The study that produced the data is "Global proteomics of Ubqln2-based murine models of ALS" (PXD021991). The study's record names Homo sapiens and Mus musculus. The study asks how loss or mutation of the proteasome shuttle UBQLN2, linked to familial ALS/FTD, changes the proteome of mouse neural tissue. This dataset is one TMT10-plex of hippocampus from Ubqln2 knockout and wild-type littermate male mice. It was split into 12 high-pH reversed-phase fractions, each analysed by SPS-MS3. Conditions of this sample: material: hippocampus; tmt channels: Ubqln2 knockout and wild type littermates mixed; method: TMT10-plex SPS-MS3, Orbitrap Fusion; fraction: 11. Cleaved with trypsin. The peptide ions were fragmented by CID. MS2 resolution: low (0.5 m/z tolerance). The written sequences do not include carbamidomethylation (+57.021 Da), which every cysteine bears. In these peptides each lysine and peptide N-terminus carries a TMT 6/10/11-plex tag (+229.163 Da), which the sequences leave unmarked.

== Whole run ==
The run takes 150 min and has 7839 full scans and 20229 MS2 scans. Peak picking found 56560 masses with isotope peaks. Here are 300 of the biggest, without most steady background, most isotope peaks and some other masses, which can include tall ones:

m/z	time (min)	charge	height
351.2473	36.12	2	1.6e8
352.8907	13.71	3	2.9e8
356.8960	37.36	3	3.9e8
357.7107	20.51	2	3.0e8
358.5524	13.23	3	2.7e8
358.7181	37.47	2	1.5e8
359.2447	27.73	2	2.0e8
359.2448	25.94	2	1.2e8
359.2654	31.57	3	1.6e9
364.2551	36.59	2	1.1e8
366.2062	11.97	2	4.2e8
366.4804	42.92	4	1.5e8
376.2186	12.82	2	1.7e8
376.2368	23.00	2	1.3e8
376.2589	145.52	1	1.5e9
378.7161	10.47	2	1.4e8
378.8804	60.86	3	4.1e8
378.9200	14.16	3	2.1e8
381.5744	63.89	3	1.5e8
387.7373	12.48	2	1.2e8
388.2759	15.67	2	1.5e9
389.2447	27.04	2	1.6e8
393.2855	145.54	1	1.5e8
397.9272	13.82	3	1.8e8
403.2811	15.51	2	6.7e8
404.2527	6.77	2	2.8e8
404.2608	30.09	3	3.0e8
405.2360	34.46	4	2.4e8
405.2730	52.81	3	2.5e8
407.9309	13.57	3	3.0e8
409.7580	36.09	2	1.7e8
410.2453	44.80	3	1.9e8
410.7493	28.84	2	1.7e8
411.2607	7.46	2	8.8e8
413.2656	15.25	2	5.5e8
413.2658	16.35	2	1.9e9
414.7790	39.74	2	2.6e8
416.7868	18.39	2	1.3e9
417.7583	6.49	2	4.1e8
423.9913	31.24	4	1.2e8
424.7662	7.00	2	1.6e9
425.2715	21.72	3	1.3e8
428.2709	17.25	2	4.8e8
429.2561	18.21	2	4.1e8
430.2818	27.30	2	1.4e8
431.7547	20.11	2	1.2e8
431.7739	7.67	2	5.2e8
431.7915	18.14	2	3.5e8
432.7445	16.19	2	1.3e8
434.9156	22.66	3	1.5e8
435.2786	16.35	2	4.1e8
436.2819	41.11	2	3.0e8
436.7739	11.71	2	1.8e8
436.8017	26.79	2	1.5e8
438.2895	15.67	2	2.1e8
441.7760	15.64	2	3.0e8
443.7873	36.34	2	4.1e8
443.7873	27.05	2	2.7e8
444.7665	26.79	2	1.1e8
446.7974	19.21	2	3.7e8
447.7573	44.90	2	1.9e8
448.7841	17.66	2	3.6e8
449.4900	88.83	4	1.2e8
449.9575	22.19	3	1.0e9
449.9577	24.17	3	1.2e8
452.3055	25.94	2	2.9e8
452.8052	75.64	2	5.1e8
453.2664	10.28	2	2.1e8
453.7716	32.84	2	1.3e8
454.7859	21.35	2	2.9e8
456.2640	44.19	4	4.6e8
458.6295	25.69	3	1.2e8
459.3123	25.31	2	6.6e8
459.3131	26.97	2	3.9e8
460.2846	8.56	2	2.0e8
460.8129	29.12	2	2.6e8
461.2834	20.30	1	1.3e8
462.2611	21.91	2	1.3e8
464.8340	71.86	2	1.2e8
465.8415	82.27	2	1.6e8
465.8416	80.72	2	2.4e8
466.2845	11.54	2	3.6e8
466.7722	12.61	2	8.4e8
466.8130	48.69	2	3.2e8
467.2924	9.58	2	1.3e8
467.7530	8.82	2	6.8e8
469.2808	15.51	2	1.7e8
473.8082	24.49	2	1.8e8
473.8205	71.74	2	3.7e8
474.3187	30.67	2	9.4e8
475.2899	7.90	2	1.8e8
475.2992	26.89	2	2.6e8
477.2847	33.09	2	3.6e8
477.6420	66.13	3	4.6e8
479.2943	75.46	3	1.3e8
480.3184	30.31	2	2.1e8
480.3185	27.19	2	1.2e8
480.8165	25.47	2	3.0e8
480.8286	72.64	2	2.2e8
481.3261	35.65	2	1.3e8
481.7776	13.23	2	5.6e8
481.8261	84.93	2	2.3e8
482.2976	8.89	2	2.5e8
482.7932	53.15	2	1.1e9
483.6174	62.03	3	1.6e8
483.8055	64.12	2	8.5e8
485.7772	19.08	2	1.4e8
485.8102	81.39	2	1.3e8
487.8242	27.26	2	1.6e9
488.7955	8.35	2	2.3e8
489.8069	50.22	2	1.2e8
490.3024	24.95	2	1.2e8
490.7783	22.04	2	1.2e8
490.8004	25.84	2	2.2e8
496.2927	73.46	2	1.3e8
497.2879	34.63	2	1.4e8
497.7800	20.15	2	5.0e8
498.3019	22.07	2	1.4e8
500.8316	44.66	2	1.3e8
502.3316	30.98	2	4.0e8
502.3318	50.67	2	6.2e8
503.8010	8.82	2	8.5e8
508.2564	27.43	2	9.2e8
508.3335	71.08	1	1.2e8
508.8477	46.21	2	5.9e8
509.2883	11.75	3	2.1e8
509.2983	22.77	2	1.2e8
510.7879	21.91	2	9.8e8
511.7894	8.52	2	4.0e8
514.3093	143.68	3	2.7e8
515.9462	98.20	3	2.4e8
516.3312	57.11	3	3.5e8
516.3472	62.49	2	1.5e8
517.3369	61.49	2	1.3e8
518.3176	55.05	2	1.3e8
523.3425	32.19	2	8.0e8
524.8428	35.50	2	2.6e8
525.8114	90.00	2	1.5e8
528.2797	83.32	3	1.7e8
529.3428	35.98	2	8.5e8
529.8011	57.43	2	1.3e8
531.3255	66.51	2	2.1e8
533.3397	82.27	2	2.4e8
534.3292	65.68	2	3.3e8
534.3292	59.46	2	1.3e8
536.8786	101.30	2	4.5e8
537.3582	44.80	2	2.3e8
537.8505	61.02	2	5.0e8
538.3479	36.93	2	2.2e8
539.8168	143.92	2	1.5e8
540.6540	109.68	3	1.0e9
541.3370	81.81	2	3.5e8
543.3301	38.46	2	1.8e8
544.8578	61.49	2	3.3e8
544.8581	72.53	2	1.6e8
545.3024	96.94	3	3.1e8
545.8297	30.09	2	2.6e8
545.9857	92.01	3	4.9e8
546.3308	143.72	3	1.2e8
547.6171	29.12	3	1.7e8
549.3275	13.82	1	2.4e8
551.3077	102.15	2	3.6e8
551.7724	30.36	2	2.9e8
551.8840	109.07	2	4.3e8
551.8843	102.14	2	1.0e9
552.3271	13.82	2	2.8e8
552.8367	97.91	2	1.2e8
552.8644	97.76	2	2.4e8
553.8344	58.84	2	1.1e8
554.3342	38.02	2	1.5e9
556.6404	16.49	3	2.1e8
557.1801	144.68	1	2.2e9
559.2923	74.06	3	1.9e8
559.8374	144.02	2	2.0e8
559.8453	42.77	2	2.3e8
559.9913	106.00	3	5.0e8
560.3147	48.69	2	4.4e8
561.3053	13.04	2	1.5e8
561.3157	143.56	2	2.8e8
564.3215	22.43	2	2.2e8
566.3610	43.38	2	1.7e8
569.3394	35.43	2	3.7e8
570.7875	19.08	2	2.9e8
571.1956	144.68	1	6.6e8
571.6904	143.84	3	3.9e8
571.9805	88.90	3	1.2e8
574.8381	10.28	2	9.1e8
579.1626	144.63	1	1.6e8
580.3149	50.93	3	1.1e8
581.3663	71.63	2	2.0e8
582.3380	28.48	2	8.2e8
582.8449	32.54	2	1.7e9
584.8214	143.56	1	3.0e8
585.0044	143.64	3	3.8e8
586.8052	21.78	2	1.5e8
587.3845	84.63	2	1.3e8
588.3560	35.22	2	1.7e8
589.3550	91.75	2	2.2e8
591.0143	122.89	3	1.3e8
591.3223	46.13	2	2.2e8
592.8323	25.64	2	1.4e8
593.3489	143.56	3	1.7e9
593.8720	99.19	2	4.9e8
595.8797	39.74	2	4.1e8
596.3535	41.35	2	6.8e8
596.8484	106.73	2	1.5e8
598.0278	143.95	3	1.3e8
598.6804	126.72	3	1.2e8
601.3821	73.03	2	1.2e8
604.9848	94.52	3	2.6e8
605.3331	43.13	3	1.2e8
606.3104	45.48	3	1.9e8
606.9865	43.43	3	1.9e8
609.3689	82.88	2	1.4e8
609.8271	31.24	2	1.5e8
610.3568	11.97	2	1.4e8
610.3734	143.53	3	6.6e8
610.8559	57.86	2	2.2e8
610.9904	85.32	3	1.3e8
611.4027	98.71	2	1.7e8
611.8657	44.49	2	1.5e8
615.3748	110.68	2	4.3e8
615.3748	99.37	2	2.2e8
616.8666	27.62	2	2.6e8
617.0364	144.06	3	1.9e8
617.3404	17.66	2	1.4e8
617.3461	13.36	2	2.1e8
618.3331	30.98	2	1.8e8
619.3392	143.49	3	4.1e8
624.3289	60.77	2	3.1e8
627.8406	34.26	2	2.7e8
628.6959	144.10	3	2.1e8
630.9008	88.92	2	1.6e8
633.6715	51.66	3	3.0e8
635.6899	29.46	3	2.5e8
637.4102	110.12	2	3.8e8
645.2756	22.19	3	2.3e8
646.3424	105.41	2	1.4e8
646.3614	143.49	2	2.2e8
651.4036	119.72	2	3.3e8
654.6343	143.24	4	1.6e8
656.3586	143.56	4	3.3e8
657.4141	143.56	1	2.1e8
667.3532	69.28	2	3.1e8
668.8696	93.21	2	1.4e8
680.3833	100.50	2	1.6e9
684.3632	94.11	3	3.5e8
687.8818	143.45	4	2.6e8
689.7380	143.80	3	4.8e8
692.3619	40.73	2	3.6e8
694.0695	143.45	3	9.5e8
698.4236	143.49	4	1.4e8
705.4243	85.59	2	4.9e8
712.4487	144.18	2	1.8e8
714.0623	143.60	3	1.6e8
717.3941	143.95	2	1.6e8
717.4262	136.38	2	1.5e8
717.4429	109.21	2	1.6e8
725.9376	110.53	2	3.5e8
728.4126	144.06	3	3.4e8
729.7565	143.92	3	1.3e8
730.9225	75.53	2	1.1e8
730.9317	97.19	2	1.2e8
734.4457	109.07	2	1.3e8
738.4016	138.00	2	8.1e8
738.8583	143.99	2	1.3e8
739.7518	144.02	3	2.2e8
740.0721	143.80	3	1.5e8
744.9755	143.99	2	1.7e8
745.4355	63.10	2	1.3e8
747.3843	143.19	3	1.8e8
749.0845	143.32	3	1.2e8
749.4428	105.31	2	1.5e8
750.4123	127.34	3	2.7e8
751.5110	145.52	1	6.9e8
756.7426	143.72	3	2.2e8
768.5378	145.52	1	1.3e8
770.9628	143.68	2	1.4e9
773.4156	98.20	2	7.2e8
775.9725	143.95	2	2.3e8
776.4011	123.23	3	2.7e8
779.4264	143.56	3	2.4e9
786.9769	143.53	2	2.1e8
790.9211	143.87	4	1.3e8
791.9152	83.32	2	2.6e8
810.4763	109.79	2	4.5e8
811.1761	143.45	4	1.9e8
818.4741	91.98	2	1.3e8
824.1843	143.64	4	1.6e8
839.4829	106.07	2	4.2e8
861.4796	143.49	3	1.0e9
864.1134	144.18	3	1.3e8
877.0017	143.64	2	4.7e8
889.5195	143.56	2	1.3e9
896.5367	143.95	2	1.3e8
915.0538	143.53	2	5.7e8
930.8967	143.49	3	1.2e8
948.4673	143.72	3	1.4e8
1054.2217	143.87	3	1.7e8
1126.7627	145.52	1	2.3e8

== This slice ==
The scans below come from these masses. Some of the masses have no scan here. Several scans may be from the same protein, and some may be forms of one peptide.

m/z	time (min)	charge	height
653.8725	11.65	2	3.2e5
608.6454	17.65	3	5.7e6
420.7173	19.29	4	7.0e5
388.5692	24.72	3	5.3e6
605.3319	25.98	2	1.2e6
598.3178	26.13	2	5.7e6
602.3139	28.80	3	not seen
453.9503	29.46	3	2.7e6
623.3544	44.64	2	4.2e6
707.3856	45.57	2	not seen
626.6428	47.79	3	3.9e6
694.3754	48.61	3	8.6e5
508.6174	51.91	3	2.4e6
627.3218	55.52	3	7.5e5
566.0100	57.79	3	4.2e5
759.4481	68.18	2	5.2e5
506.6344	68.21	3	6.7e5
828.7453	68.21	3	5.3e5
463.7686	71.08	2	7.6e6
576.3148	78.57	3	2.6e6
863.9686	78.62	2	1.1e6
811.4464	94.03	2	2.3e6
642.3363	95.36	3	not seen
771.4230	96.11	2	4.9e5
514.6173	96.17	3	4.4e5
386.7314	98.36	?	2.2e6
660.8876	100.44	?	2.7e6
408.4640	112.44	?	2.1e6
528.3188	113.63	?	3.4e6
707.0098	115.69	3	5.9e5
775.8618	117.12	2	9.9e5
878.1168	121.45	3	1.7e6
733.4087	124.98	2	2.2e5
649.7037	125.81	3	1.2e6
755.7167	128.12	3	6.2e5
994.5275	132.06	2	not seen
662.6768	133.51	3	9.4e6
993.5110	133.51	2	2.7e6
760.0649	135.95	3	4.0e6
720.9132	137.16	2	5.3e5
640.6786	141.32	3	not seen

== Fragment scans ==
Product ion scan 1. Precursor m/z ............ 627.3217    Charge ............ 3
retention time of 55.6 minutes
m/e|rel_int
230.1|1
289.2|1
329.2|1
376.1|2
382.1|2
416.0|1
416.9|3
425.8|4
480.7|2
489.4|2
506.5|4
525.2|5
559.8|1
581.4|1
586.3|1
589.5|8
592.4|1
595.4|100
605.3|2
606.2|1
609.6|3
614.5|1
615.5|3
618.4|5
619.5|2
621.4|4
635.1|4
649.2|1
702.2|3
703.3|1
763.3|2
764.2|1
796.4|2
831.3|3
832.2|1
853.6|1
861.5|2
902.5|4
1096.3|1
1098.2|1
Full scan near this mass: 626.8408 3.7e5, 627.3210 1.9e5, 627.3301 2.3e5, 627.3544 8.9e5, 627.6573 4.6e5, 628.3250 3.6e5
Likeliest peptide: YIEQSQAEIYHNR (0.99)
Protein: Complex I assembly factor TIMMDC1, mitochondrial (Timmdc1, Q8BUY5)
Annotation:
525.2,b(7)^2
621.4,prec-H2O^3
635.1,b(3)
702.2,y(5)
703.3,y(5) isotope
763.3,b(4)
764.2,b(4) isotope
831.3,y(6)
832.2,y(6) isotope
902.5,y(7)

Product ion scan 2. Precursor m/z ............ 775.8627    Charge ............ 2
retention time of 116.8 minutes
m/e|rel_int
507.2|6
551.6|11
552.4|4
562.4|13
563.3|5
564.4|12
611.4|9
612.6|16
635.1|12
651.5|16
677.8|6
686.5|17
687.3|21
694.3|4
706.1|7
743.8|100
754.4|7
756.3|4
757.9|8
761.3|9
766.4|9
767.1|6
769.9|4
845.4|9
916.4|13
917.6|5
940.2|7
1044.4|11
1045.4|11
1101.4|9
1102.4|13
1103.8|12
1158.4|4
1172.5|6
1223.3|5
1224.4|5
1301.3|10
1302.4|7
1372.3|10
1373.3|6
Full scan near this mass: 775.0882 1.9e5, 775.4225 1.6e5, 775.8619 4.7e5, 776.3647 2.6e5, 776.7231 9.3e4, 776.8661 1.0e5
Likeliest peptide: YAFSFAGAQEAC (0.99)
Protein: Brevican core protein (Bcan, Q61361)
Annotation:
507.2,y(4)
611.4,b(3)
635.1,y(6)
706.1,y(7)
845.4,b(5)
916.4,b(6)
917.6,b(6) isotope
940.2,y(9)
1044.4,b(8)
1158.4,y(11)
1172.5,b(9)
1301.3,b(10)
1302.4,b(10) isotope
1372.3,b(11)
1373.3,b(11) isotope

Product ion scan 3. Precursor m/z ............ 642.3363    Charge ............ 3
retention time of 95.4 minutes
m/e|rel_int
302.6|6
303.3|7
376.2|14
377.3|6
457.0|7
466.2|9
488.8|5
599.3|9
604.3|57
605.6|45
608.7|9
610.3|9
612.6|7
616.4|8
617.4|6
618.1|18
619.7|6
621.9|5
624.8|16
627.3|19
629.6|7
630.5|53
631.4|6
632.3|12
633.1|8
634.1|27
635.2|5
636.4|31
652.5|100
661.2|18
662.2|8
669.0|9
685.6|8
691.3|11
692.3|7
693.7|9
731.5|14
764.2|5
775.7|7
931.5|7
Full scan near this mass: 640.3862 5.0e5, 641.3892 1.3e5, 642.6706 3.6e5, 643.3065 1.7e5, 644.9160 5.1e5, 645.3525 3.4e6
Likeliest peptide: GN(deam)DLSTISDTSPMK (0.70)
Protein: Voltage-dependent P/Q-type calcium channel subunit alpha-1A (Cacna1a, P97445), if the peptide is right
Annotation:
302.6,y(3)^2
376.2,y(1)
466.2,b(7)^2
488.8,y(7)-H2O^2
604.3,y(3)
608.7,b(10)-H2O^2
618.1,b(10)^2
630.5,b(4)
631.4,b(4) isotope
636.4,prec-H2O^3
652.5,b(11)-H2O^2
661.2,b(11)^2
691.3,y(4)
931.5,b(7)

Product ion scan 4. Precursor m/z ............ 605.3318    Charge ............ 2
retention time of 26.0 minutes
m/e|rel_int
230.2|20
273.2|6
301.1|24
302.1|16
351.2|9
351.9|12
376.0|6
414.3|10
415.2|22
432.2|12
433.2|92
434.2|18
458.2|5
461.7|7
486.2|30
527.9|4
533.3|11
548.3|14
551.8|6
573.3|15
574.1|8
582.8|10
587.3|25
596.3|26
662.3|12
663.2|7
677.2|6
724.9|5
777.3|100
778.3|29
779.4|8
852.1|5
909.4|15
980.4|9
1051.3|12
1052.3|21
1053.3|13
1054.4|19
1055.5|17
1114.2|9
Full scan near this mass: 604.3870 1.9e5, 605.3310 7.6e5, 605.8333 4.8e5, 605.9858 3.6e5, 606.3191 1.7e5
Likeliest peptide: AMTEDGK (0.99)
Protein: Pre-mRNA-splicing factor ATP-dependent RNA helicase PRP16 (Dhx38, Q80X98)
Annotation:
273.2,a(1)
301.1,b(1)
376.0,y(1)
414.3,b(2)-H2O
415.2,y(2)-H2O
432.2,b(2)
433.2,y(2)
434.2,y(2) isotope
533.3,b(3)
548.3,y(3)
596.3,prec-H2O^2
662.3,b(4)
677.2,y(4)
777.3,b(5)
778.3,y(5)
779.4,y(5) isotope
909.4,y(6)

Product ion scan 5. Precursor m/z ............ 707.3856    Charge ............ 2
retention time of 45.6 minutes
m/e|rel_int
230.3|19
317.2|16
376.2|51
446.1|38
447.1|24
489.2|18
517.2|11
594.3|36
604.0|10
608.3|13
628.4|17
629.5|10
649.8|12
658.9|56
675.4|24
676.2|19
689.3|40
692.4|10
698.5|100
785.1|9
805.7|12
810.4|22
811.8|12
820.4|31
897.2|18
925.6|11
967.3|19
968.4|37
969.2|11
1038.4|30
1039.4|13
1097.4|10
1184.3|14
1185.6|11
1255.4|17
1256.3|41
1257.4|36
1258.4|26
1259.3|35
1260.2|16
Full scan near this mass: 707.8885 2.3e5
Likeliest peptide: SEASSEFAK (0.99)
Protein: Pre-mRNA-splicing factor ATP-dependent RNA helicase PRP16 (Dhx38, Q80X98)
Annotation:
317.2,b(1)
376.2,y(1)
446.1,b(2)
489.2,a(3)
517.2,b(3)
594.3,y(3)
604.0,b(4)
698.5,prec-H2O^2
810.4,y(5)
820.4,b(6)
897.2,y(6)
967.3,b(7)
968.4,y(7)
1038.4,b(8)
1039.4,b(8) isotope
1097.4,y(8)

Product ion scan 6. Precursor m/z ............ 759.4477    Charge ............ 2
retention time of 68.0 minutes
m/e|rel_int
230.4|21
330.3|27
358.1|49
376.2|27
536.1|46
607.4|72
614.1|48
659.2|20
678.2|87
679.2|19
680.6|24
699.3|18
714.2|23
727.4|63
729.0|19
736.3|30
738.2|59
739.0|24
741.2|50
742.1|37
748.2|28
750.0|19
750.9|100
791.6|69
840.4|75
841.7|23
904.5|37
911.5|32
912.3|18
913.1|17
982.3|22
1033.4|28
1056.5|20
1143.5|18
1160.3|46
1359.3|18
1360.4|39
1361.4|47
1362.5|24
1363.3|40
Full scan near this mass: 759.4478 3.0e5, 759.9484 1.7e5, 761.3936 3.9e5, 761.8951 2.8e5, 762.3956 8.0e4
Likeliest peptide: QQQLLAACK (0.99)
Protein: Arf-GAP with GTPase, ANK repeat and PH domain-containing protein 2 (Agap2, Q3UHD9)
Annotation:
330.3,a(1)
358.1,b(1)
376.2,y(1)
536.1,y(2)
607.4,y(3)
614.1,b(3)
678.2,y(4)
679.2,y(4) isotope
699.3,a(4)
727.4,b(4)
791.6,y(5)
840.4,b(5)
904.5,y(6)
911.5,b(6)
912.3,b(6) isotope
982.3,b(7)
1143.5,y(8)-NH3
1160.3,y(8)

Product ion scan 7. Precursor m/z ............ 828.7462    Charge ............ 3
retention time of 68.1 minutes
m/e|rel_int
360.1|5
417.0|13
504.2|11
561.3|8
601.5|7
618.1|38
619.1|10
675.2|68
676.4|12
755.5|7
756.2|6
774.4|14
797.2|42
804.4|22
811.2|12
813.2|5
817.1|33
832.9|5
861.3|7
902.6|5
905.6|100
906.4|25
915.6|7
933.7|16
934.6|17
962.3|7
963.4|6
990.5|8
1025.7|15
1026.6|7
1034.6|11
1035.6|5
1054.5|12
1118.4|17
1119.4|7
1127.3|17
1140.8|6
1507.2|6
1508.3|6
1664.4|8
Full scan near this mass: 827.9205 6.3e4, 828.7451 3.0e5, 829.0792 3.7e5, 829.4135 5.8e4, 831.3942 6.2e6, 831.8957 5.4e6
Likeliest peptide: QTTAAAAAT(hexnac)FSEQVGGGSGGAGR (0.35) / QT(hexnac)TAAAAATFSEQVGGGSGGAGR (0.25) / QTT(hexnac)AAAAATFSEQVGGGSGGAGR (0.25)
The doubt is over which residue is modified.
Protein: Synapsin-1 (Syn1, O88935)
Annotation for the first candidate:
360.1,y(4)
417.0,y(5)
504.2,y(6)
561.3,y(7)
618.1,y(8)
619.1,y(8) isotope
675.2,y(9)
774.4,y(10)
905.6,b(14)^2
915.6,b(8)
933.7,b(15)^2
962.3,b(16)^2
1034.6,b(18)^2
1118.4,y(13)
1119.4,y(13) isotope
1127.3,b(21)^2

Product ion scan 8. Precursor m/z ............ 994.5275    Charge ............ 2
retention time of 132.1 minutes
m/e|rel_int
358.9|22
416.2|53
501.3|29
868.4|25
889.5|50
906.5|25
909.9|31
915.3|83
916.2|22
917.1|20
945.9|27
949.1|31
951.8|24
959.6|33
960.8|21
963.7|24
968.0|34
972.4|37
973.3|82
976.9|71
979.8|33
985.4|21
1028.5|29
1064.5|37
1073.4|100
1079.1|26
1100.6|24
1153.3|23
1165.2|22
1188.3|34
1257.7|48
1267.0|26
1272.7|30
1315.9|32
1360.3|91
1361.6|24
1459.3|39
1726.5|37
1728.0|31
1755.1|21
Likeliest peptide: EGIVTADIIGVANEDSR (0.95)
Protein: Teneurin-1 (Tenm1, Q9WTS4)
Annotation:
358.9,b(1)
416.2,b(2)
501.3,a(3)
915.3,b(7)
916.2,b(7) isotope
985.4,prec-H2O^2
1028.5,b(8)
1073.4,y(10)
1188.3,y(11)
1360.3,y(13)
1459.3,y(14)
1726.5,b(15)

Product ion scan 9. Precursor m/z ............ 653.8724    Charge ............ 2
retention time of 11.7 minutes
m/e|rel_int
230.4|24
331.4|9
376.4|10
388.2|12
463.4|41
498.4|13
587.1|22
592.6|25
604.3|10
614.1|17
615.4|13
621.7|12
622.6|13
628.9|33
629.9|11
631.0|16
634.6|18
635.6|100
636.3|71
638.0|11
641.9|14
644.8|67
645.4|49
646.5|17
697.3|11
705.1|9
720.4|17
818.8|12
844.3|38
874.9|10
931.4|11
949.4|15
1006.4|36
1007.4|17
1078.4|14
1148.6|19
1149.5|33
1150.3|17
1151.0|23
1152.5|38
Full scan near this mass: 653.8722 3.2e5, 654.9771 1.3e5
Likeliest peptide: ASQAQESK (0.99)
Protein: Kinesin-like protein KIF26B (Kif26b, Q7TNC6)
Annotation:
376.4,y(1)
388.2,b(2)
463.4,y(2)
498.4,b(3)-H2O
587.1,b(4)
644.8,prec-H2O^2
697.3,b(5)-H2O
720.4,y(4)
844.3,b(6)
931.4,b(7)
1006.4,y(7)
1007.4,y(7) isotope

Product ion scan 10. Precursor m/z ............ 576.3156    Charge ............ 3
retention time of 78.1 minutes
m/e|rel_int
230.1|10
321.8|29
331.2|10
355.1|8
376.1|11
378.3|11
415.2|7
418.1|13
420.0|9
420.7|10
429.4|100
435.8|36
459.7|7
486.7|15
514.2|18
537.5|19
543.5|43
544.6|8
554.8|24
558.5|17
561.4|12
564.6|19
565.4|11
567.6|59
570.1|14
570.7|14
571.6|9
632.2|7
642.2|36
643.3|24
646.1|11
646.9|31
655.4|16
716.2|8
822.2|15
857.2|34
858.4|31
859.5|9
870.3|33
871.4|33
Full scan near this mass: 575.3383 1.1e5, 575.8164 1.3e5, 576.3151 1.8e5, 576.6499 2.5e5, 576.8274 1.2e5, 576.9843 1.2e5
Likeliest peptide: GQVQLDPQTLQDR (0.99)
Protein: Breakpoint cluster region protein (Bcr, Q6PAJ1)
Annotation:
321.8,b(4)^2
415.2,b(2)
418.1,y(3)
420.0,y(7)-H2O^2
429.4,y(7)^2
435.8,b(6)^2
486.7,y(8)^2
514.2,b(3)
543.5,y(9)^2
632.2,y(5)
642.2,b(4)
655.4,b(10)^2
857.2,y(7)
870.3,b(6)

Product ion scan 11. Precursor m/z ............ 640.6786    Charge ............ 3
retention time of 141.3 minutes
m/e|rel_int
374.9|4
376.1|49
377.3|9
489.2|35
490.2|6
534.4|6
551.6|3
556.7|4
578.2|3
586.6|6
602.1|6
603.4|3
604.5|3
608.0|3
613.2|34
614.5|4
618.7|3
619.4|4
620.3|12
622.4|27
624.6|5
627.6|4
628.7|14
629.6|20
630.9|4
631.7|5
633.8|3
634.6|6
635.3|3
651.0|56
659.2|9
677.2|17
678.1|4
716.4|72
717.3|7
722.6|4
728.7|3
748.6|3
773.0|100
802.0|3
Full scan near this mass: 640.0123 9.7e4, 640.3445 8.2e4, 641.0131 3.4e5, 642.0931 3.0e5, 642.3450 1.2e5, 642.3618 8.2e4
Likeliest peptide: VSFTYDETAGMLK (0.99)
Protein: Teneurin-4 (Tenm4, Q3UHK6)
Annotation:
376.1,y(1)
377.3,y(1) isotope
489.2,y(2)
490.2,y(2) isotope
613.2,b(9)-H2O^2
620.3,y(3)
622.4,b(9)^2
628.7,y(9)^2
651.0,b(10)^2
659.2,y(4)-H2O
677.2,y(4)
678.1,y(4) isotope
716.4,b(11)^2
773.0,b(12)^2

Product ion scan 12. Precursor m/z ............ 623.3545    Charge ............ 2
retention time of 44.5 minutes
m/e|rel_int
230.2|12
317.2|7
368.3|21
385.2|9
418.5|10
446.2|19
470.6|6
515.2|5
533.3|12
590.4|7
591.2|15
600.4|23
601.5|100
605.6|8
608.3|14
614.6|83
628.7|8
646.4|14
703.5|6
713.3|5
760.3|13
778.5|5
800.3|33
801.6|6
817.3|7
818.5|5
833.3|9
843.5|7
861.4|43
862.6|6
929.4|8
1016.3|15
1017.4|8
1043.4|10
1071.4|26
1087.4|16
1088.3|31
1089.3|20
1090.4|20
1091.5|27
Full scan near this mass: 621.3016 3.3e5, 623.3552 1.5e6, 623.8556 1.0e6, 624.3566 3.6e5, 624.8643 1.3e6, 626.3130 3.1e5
Likeliest peptide: SESIGGTPIR (0.99)
Protein: Receptor-type tyrosine-protein phosphatase delta (Ptprd, Q64487)
Annotation:
317.2,b(1)
385.2,y(3)
446.2,b(2)
515.2,b(3)-H2O
533.3,b(3)
600.4,y(6)
614.6,prec-H2O^2
646.4,b(4)
703.5,b(5)
713.3,y(7)
760.3,b(6)
800.3,y(8)
843.5,b(7)-H2O
861.4,b(7)
862.6,b(7) isotope
929.4,y(9)
1071.4,b(9)

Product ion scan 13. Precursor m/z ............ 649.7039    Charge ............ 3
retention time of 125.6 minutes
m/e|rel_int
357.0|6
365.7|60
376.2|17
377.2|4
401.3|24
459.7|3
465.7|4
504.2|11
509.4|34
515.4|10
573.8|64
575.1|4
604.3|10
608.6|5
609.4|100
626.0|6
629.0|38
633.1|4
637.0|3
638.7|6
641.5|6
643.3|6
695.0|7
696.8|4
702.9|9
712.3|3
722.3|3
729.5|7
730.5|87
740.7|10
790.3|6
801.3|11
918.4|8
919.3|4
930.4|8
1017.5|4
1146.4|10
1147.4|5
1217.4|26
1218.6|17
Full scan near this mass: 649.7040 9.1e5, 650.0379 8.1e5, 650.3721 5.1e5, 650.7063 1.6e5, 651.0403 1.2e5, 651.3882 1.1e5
Likeliest peptide: LNSFVQVEAPEQK (0.99)
Protein: Adenomatous polyposis coli protein (Apc, Q61315)
Annotation:
365.7,y(4)^2
376.2,y(1)
377.2,y(1) isotope
401.3,y(5)^2
459.7,b(6)^2
465.7,y(6)^2
504.2,y(2)
509.4,b(7)^2
515.4,y(7)^2
573.8,b(8)^2
609.4,b(9)^2
629.0,y(9)^2
633.1,y(3)
712.3,y(4)-H2O
722.3,b(11)^2
730.5,y(4)
790.3,b(5)
801.3,y(5)
918.4,b(6)
919.3,b(6) isotope
930.4,y(6)
1017.5,b(7)
1146.4,b(8)
1147.4,b(8) isotope
1217.4,b(9)
1218.6,b(9) isotope

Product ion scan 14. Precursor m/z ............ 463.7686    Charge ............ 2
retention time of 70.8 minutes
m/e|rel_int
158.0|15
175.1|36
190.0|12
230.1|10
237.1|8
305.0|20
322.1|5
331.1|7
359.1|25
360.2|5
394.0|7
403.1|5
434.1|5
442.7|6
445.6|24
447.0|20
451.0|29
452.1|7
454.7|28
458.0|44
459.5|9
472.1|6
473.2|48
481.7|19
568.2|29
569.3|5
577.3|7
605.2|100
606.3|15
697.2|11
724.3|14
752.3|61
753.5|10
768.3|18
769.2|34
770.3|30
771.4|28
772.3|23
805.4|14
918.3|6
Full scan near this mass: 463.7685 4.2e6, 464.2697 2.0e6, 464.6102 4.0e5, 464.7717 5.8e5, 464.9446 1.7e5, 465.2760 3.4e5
Likeliest peptide: no peptide assigned

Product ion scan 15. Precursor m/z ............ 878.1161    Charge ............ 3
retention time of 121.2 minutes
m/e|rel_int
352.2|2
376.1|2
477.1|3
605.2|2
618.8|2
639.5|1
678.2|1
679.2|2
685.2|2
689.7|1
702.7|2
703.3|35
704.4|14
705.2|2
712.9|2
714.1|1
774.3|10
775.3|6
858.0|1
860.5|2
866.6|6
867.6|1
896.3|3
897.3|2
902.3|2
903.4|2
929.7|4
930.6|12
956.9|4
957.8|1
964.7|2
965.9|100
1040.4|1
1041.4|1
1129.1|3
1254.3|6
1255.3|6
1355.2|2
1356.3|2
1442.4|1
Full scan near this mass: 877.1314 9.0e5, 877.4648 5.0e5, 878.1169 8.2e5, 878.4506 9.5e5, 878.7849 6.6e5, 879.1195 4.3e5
Likeliest peptide: FDQLYGSTITSCQQAPETK (0.99)
Protein: Teneurin-4 (Tenm4, Q3UHK6)
Annotation:
477.1,y(2)
618.8,b(9)-H2O^2
703.3,y(4)
704.4,y(4) isotope
774.3,y(5)
775.3,y(5) isotope
896.3,b(5)
897.3,b(5) isotope
929.7,b(14)^2
965.9,b(15)^2
1129.1,b(18)^2
1254.3,b(9)

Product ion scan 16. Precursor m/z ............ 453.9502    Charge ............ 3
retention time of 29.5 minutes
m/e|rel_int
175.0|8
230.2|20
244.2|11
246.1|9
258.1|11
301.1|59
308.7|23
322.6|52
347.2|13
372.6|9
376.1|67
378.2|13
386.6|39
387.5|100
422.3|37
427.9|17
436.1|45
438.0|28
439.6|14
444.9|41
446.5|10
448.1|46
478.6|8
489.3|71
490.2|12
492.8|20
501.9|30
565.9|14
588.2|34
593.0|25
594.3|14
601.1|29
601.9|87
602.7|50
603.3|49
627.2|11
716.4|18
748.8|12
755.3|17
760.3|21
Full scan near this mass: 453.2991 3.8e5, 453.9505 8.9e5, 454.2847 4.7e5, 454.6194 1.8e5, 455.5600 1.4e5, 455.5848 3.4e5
Likeliest peptide: REEQVIK (0.99)
Protein: Transducin beta-like protein 3 (Tbl3, Q8C4J7)
Annotation:
258.1,b(2)^2
322.6,b(3)^2
376.1,y(1)
386.6,b(4)^2
436.1,b(5)^2
448.1,prec-H2O^3
478.6,y(6)-H2O^2
489.3,y(2)
490.2,y(2) isotope
492.8,b(6)^2
627.2,b(3)-NH3
716.4,y(4)
755.3,b(4)-NH3

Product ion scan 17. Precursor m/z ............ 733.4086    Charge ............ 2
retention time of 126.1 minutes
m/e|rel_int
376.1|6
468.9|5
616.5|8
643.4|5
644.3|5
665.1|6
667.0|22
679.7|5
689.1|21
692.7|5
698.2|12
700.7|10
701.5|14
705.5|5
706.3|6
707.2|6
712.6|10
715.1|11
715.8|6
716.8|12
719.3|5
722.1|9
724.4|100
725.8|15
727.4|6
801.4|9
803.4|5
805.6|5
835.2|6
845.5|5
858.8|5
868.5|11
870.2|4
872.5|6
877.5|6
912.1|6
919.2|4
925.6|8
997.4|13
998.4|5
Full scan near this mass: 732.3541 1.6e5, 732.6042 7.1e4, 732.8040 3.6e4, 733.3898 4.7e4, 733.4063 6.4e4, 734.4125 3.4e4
Likeliest peptide: no confident match

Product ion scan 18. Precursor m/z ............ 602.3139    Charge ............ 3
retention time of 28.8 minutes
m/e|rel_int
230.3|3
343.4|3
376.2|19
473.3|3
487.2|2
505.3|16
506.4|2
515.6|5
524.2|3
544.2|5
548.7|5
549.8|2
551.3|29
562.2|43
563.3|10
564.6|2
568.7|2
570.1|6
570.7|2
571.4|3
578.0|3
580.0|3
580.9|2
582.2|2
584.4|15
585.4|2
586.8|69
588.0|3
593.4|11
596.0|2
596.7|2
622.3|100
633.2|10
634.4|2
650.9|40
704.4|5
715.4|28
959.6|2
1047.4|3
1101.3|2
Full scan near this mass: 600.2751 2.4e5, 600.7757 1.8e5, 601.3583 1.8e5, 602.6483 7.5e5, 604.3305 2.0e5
Likeliest peptide: QPM(ox)NAADGAAAGEK (0.90)
Protein: Isoform 2 of Amino acid transporter heavy chain SLC3A2 (Slc3a2, P10852-2) (or a close relative)
Annotation:
376.2,y(1)
505.3,y(2)
506.4,y(2) isotope
515.6,b(8)^2
544.2,y(3)-H2O
551.3,b(9)^2
562.2,y(3)
563.3,y(3) isotope
584.4,b(3)-H2O
585.4,b(3)-H2O isotope
586.8,b(10)^2
593.4,y(11)-H2O^2
622.3,b(11)^2
633.2,y(4)
634.4,y(4) isotope
650.9,b(12)^2
704.4,y(5)
715.4,b(13)^2 or y(13)-H2O^2

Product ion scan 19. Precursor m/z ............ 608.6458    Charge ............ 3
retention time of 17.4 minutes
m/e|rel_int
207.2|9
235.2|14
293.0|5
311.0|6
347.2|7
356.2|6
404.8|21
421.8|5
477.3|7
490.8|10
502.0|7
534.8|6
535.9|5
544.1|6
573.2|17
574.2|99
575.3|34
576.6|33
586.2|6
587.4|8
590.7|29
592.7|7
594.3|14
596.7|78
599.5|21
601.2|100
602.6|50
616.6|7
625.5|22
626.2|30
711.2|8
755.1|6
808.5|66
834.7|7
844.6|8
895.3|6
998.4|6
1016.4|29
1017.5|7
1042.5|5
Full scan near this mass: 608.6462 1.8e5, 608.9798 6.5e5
Likeliest peptide: TGGGVPGSSSPHPGTGSR (0.90)
Protein: Arf-GAP with GTPase, ANK repeat and PH domain-containing protein 2 (Agap2, Q3UHD9)
Annotation:
356.2,y(7)^2
404.8,y(8)^2
477.3,y(5)
502.0,b(4)
573.2,a(5)
574.2,y(6)
575.3,y(6) isotope
601.2,b(5)
602.6,prec-H2O^3
626.2,b(12)^2
711.2,y(7)
808.5,y(8)
895.3,y(9)
998.4,b(10)-H2O
1016.4,b(10)
1017.5,b(10) isotope

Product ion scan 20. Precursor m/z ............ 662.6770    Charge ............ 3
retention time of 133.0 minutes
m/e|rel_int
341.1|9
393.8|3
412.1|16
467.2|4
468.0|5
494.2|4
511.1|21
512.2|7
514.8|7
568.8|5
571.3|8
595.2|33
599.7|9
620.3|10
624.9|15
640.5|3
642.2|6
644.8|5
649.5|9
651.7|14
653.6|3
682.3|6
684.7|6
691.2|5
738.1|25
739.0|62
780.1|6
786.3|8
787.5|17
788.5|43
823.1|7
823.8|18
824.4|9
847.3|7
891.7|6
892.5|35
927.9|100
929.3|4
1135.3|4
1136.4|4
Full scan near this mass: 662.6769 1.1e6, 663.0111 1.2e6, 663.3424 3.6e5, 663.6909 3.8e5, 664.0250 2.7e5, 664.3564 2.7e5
Likeliest peptide: VEQAEFSDLNLVAHAN (0.99)
Protein: Synapsin-1 (Syn1, O88935)
Annotation:
341.1,y(3)
412.1,y(4)
494.2,y(5)-NH3
511.1,y(5)
512.2,y(5) isotope
624.9,b(9)^2
738.1,y(7) or b(11)^2
786.3,b(5)
823.8,b(13)^2
892.5,b(14)^2
927.9,b(15)^2
1135.3,b(8)

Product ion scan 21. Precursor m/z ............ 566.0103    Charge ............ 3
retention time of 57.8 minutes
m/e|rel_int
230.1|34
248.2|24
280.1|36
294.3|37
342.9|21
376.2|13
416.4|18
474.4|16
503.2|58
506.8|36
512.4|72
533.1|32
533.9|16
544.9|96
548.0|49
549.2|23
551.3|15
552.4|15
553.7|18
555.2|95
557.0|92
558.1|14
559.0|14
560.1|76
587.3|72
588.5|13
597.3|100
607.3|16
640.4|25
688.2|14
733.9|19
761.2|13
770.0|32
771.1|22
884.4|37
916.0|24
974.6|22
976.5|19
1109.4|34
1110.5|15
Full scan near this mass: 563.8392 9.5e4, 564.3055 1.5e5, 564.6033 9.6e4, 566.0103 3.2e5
Likeliest peptide: KPPPTVDSLQR (0.95)
Protein: Teneurin-1 (Tenm1, Q9WTS4)
Annotation:
294.3,b(1)^2
342.9,b(2)^2
416.4,y(3)
503.2,y(4)
506.8,y(9)^2
555.2,y(10)^2
560.1,prec-H2O^3
587.3,b(1)
588.5,b(1) isotope
597.3,b(7)^2
761.2,b(10)^2
1109.4,y(10)
1110.5,y(10) isotope

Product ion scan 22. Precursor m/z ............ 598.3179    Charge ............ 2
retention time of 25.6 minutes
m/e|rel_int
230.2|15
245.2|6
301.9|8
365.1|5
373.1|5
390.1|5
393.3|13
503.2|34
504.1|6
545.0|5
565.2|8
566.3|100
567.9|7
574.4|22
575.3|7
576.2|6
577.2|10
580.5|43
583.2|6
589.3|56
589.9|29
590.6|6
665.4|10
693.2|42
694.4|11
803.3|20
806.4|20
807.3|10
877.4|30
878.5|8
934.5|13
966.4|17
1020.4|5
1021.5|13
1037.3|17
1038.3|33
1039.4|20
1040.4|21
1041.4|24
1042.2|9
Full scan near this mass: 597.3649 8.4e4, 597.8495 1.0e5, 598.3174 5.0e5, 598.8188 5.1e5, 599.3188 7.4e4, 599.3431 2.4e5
Likeliest peptide: YGNELAGSR (0.99)
Protein: Testican-1 (Spock1, Q62288)
Annotation:
245.2,y(2)-NH3
373.1,y(4)-NH3
390.1,y(4)
393.3,b(1)
503.2,y(5)
504.1,y(5) isotope
589.3,prec-H2O^2
693.2,b(4)
694.4,b(4) isotope
803.3,y(8)
806.4,b(5)
807.3,b(5) isotope
877.4,b(6)
878.5,b(6) isotope
934.5,b(7)
1021.5,b(8)

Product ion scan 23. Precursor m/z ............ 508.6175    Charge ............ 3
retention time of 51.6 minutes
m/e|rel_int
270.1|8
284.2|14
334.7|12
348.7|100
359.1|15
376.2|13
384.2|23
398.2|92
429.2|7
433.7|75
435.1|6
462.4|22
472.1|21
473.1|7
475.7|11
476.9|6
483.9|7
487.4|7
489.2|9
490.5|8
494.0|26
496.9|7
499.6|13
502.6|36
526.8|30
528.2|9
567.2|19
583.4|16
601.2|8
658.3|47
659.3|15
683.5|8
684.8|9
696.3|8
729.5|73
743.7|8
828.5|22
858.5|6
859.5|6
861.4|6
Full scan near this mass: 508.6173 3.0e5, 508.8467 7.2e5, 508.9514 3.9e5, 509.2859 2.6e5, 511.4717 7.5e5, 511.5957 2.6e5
Likeliest peptide: VTHEVAGELSPR (0.99)
Protein: Inactive tyrosine-protein kinase PEAK1 (Peak1, Q69Z38)
Annotation:
284.2,b(3)^2
348.7,b(4)^2
359.1,y(3)
398.2,b(5)^2
433.7,b(6)^2
462.4,b(7)^2
472.1,y(4)
473.1,y(4) isotope
502.6,prec-H2O^3
526.8,b(8)^2
567.2,b(3)
583.4,b(9)^2
601.2,y(5)
658.3,y(6)
659.3,y(6) isotope
696.3,b(4)
729.5,y(7)
828.5,y(8)

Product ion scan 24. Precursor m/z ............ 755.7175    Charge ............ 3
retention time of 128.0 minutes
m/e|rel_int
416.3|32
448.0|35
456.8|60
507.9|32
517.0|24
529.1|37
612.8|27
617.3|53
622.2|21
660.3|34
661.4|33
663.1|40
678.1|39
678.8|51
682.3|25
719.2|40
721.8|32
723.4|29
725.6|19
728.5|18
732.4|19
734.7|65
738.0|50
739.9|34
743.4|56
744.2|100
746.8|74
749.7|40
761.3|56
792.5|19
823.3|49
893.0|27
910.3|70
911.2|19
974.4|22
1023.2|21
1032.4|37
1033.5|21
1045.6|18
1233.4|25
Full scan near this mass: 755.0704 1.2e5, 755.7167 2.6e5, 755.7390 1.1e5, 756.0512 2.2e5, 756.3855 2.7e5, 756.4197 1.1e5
Likeliest peptide: SVPFTPSSPLLSCSQEGSR (0.99)
Protein: ARF GTPase-activating protein GIT1 (Git1, Q68FF6)
Annotation:
416.3,b(2)
448.0,y(4)
517.0,b(8)^2
612.8,b(10)-H2O^2
617.3,y(11)^2
622.2,b(10)^2
660.3,b(4)
663.1,y(6)
678.8,b(11)^2
721.8,b(12)^2
743.4,b(5)-H2O
749.7,prec-H2O^3
761.3,b(5)
823.3,y(7)
910.3,y(8)
911.2,y(8) isotope
974.4,b(16)^2
1023.2,y(9)
1032.4,b(8)
1033.5,b(8) isotope
1233.4,y(11)

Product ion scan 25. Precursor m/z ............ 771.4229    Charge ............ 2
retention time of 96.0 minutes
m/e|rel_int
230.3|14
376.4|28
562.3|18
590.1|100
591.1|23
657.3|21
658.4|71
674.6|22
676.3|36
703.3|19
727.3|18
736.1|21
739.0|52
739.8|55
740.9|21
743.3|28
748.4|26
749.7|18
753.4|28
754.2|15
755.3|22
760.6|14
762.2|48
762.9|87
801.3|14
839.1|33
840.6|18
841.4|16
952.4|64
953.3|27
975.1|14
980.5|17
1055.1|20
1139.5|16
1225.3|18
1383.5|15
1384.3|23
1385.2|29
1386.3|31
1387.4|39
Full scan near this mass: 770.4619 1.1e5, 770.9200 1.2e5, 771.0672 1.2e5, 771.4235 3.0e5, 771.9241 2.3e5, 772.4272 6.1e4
Likeliest peptide: SSADLYNWK (0.99)
Protein: Gag protein (Q6YIY0)
Annotation:
562.3,y(2)
590.1,b(4)
591.1,b(4) isotope
658.4,y(3)-H2O
676.3,y(3)
703.3,b(5)
762.2,prec-H2O^2
839.1,y(4)
952.4,y(5)
953.3,y(5) isotope
980.5,b(7)
1225.3,y(8)

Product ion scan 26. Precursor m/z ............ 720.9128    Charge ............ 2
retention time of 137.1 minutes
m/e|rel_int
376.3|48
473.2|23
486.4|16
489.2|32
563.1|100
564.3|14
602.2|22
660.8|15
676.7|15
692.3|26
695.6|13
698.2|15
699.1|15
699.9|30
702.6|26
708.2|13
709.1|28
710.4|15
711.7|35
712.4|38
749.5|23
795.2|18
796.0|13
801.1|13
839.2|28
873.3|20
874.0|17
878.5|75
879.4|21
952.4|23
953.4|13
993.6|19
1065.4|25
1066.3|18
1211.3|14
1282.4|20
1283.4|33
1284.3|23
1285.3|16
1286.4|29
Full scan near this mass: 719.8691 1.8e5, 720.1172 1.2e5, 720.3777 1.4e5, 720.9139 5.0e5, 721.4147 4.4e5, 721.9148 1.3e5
Likeliest peptide: SMDEFLLK (0.99)
Protein: Unconventional myosin-IXa (MYO9A, B2RTY4, Homo sapiens)
Annotation:
376.3,y(1)
489.2,y(2)
563.1,b(3)
564.3,b(3) isotope
602.2,y(3)
692.3,b(4)
711.7,prec-H2O^2
749.5,y(4)
839.2,b(5)
878.5,y(5)
879.4,y(5) isotope
952.4,b(6)
953.4,b(6) isotope
993.6,y(6)
1065.4,b(7)
1066.3,b(7) isotope

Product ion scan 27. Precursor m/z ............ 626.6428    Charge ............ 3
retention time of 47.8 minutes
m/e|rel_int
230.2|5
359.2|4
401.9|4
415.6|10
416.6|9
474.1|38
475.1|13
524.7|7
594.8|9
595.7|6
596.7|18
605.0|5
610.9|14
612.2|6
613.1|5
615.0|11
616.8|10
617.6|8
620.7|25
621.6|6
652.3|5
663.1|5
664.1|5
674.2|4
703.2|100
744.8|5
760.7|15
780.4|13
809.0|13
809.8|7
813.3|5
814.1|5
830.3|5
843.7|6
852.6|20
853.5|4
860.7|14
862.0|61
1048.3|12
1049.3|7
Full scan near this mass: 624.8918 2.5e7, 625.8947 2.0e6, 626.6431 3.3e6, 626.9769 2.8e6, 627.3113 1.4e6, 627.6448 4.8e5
Likeliest peptide: EDISRPCQSWAGSR (0.99)
Protein: NMDA receptor synaptonuclear signaling and neuronal migration factor (Nsmf, Q99NF2)
Annotation:
359.2,b(1)
415.6,b(5)^2
474.1,b(2)
475.1,b(2) isotope
524.7,y(9)^2
620.7,prec-H2O^3
674.2,b(4)
703.2,y(12)^2
744.8,b(10)^2
760.7,y(13)^2
780.4,b(11)^2
809.0,b(12)^2
830.3,b(5)
852.6,b(13)^2
1048.3,y(9)
1049.3,y(9) isotope

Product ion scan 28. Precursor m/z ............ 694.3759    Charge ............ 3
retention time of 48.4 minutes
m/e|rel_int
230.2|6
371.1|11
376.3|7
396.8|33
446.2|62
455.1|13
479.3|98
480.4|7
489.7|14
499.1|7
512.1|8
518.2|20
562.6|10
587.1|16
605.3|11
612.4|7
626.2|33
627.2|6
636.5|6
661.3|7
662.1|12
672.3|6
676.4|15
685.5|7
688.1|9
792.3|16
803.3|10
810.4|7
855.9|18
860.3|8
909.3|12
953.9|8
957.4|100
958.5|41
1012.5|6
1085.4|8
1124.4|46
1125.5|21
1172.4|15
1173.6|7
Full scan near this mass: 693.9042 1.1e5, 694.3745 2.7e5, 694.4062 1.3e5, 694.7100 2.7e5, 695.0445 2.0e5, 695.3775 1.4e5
Likeliest peptide: GPQNPSVSGAPGPTPHPVR (0.99)
Protein: Fibroblast growth factor receptor substrate 3 (Frs3, Q91WJ0)
Annotation:
371.1,y(3)
455.1,b(7)^2
479.3,y(9)^2
512.1,b(3)
562.6,b(10)^2
587.1,y(12)^2 or y(5)-H2O
605.3,y(5)
626.2,b(4)
636.5,y(13)^2
792.3,b(6)-H2O
803.3,y(7)
810.4,b(6)
855.9,b(16)^2
860.3,y(8)
909.3,b(7)
953.9,b(18)^2
957.4,y(9)
958.5,y(9) isotope
1085.4,y(11)
1124.4,b(10)
1125.5,b(10) isotope
1172.4,y(12)
1173.6,y(12) isotope

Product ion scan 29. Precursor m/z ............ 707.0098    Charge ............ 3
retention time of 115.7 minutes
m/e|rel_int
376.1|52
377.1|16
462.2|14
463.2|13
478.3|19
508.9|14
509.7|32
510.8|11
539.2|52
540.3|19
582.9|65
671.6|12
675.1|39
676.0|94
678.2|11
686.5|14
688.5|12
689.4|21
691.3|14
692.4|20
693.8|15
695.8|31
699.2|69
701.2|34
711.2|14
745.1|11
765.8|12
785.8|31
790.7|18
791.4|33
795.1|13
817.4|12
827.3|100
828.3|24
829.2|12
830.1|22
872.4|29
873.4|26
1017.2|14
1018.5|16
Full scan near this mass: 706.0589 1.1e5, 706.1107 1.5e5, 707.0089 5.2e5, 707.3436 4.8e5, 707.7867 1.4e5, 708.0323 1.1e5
Likeliest peptide: CSPGWEAFQGACYK (0.99)
Protein: Brevican core protein (Bcan, Q61361)
Annotation:
376.1,y(1)
377.1,y(1) isotope
478.3,y(6)^2
509.7,b(7)^2
539.2,y(2)
540.3,y(2) isotope
582.9,b(8)^2
675.1,b(10)^2
699.2,y(3)
701.2,prec-H2O^3
711.2,b(11)^2
745.1,y(10)^2
790.7,b(12)^2
817.4,b(5)
827.3,y(5)
828.3,y(5) isotope
872.4,b(13)^2
1017.2,b(7)

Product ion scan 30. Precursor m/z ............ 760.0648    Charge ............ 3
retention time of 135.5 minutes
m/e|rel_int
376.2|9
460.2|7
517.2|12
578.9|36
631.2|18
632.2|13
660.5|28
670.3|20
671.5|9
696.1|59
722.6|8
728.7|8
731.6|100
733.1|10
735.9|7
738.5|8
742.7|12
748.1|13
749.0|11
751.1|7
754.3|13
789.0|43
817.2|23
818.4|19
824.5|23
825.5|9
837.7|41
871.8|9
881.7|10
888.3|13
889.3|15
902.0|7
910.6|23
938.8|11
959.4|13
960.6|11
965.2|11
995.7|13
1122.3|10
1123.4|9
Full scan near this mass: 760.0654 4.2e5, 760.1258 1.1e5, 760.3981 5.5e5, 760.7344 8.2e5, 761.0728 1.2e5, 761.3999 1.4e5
Likeliest peptide: GAQIASTGQLYAAWNGGLDR (0.90)
Protein: Brevican core protein (Bcan, Q61361)
Annotation:
460.2,y(4)
517.2,y(5)
578.9,b(10)^2
631.2,y(6)
660.5,b(11)^2
670.3,b(5)
671.5,b(5) isotope
696.1,b(12)^2
731.6,b(13)^2
754.3,prec-H2O^3
817.2,y(7)
824.5,b(14)^2
888.3,y(8)
938.8,b(17)^2
959.4,y(9)
1122.3,y(10)
1123.4,y(10) isotope

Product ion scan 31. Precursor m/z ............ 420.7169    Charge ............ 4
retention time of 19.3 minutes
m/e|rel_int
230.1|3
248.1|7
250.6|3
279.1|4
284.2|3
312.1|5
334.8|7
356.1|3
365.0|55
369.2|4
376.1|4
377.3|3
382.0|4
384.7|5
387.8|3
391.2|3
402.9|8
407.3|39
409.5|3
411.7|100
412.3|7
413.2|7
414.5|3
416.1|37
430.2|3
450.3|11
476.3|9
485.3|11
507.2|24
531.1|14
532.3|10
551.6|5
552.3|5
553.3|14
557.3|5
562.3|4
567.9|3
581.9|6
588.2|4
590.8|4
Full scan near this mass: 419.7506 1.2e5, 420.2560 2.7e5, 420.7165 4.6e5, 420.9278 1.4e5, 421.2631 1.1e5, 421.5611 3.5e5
Likeliest peptide: AEHTLMGPGGSTHR (0.99)
Protein: ARF GTPase-activating protein GIT1 (Git1, Q68FF6)
Annotation:
312.1,y(2)
413.2,y(3)
416.1,prec-H2O^4
430.2,b(2)
450.3,y(9)^2
476.3,b(7)-H2O^2
485.3,b(7)^2
507.2,y(10)^2
553.3,b(9)-H2O^2

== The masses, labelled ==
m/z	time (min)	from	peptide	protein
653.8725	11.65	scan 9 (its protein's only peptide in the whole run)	ASQAQESK	Kif26b (rests on one peptide)
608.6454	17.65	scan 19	TGGGVPGSSSPHPGTGSR	Agap2
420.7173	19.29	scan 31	AEHTLMGPGGSTHR	Git1
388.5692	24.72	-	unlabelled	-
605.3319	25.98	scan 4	AMTEDGK	Dhx38
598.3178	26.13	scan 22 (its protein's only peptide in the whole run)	YGNELAGSR	Spock1 (rests on one peptide)
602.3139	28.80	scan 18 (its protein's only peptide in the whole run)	QPM(ox)NAADGAAAGEK	Slc3a2 (or a close relative) (rests on one peptide)
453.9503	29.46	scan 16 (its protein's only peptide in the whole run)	REEQVIK	Tbl3 (rests on one peptide)
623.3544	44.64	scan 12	SESIGGTPIR	Ptprd
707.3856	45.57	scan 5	SEASSEFAK	Dhx38
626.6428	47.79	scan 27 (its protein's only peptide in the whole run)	EDISRPCQSWAGSR	Nsmf (rests on one peptide)
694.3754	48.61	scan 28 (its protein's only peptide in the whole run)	GPQNPSVSGAPGPTPHPVR	Frs3 (rests on one peptide)
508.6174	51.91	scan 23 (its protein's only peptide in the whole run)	VTHEVAGELSPR	Peak1 (rests on one peptide)
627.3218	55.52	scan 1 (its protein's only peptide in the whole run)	YIEQSQAEIYHNR	Timmdc1 (rests on one peptide)
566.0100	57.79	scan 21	KPPPTVDSLQR	Tenm1
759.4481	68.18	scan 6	QQQLLAACK	Agap2
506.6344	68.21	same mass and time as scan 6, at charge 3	QQQLLAACK	Agap2
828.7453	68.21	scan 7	QTTAAAAAT(hexnac)FSEQVGGGSGGAGR (site uncertain)	Syn1
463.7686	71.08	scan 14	unlabelled	-
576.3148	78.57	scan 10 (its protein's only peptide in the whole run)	GQVQLDPQTLQDR	Bcr (rests on one peptide)
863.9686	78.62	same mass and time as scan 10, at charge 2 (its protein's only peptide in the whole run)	GQVQLDPQTLQDR	Bcr (rests on one peptide)
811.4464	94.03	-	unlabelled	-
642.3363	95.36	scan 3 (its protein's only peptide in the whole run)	GN(deam)DLSTISDTSPMK (uncertain)	Cacna1a, if the peptide is right (rests on one peptide)
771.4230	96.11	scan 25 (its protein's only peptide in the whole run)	SSADLYNWK	Gag protein (Q6YIY0) (rests on one peptide)
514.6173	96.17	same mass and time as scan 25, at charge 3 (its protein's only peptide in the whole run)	SSADLYNWK	Gag protein (Q6YIY0) (rests on one peptide)
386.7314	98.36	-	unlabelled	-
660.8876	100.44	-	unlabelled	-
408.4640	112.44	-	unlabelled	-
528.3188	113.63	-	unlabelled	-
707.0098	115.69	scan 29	CSPGWEAFQGACYK	Bcan
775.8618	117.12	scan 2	YAFSFAGAQEAC	Bcan
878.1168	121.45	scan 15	FDQLYGSTITSCQQAPETK	Tenm4
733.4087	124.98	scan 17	unlabelled	-
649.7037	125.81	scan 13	LNSFVQVEAPEQK	Apc
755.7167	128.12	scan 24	SVPFTPSSPLLSCSQEGSR	Git1
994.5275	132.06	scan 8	EGIVTADIIGVANEDSR	Tenm1
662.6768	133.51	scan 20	VEQAEFSDLNLVAHAN	Syn1
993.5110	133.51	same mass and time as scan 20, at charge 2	VEQAEFSDLNLVAHAN	Syn1
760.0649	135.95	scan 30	GAQIASTGQLYAAWNGGLDR	Bcan
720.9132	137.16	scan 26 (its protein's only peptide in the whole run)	SMDEFLLK	MYO9A (rests on one peptide)
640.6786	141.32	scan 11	VSFTYDETAGMLK	Tenm4

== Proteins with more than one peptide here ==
- Scans 2, 29 and 30: 3 peptides of Brevican core protein (Bcan, Q61361). These scans cover residues 167-178, 280-299 and 664-677 of its 883 residues.
- Scans 4 and 5: 2 peptides of Pre-mRNA-splicing factor ATP-dependent RNA helicase PRP16 (Dhx38, Q80X98). These scans cover residues 491-497 and 514-522 of its 1228 residues.
- Scans 6 and 19: 2 peptides of Arf-GAP with GTPase, ANK repeat and PH domain-containing protein 2 (Agap2, Q3UHD9). These scans cover residues 159-176 and 566-574 of its 1186 residues.
- Scans 7 and 20: 2 peptides of Synapsin-1 (Syn1, O88935). These scans cover residues 86-108 and 143-158 of its 706 residues.
- Scans 8 and 21: 2 peptides of Teneurin-1 (Tenm1, Q9WTS4). These scans cover residues 208-218 and 2538-2554 of its 2731 residues.
- Scans 11 and 15: 2 peptides of Teneurin-4 (Tenm4, Q3UHK6). These scans cover residues 2032-2044 and 2541-2559 of its 2771 residues.
- Scans 24 and 31: 2 peptides of ARF GTPase-activating protein GIT1 (Git1, Q68FF6). These scans cover residues 497-510 and 573-591 of its 770 residues.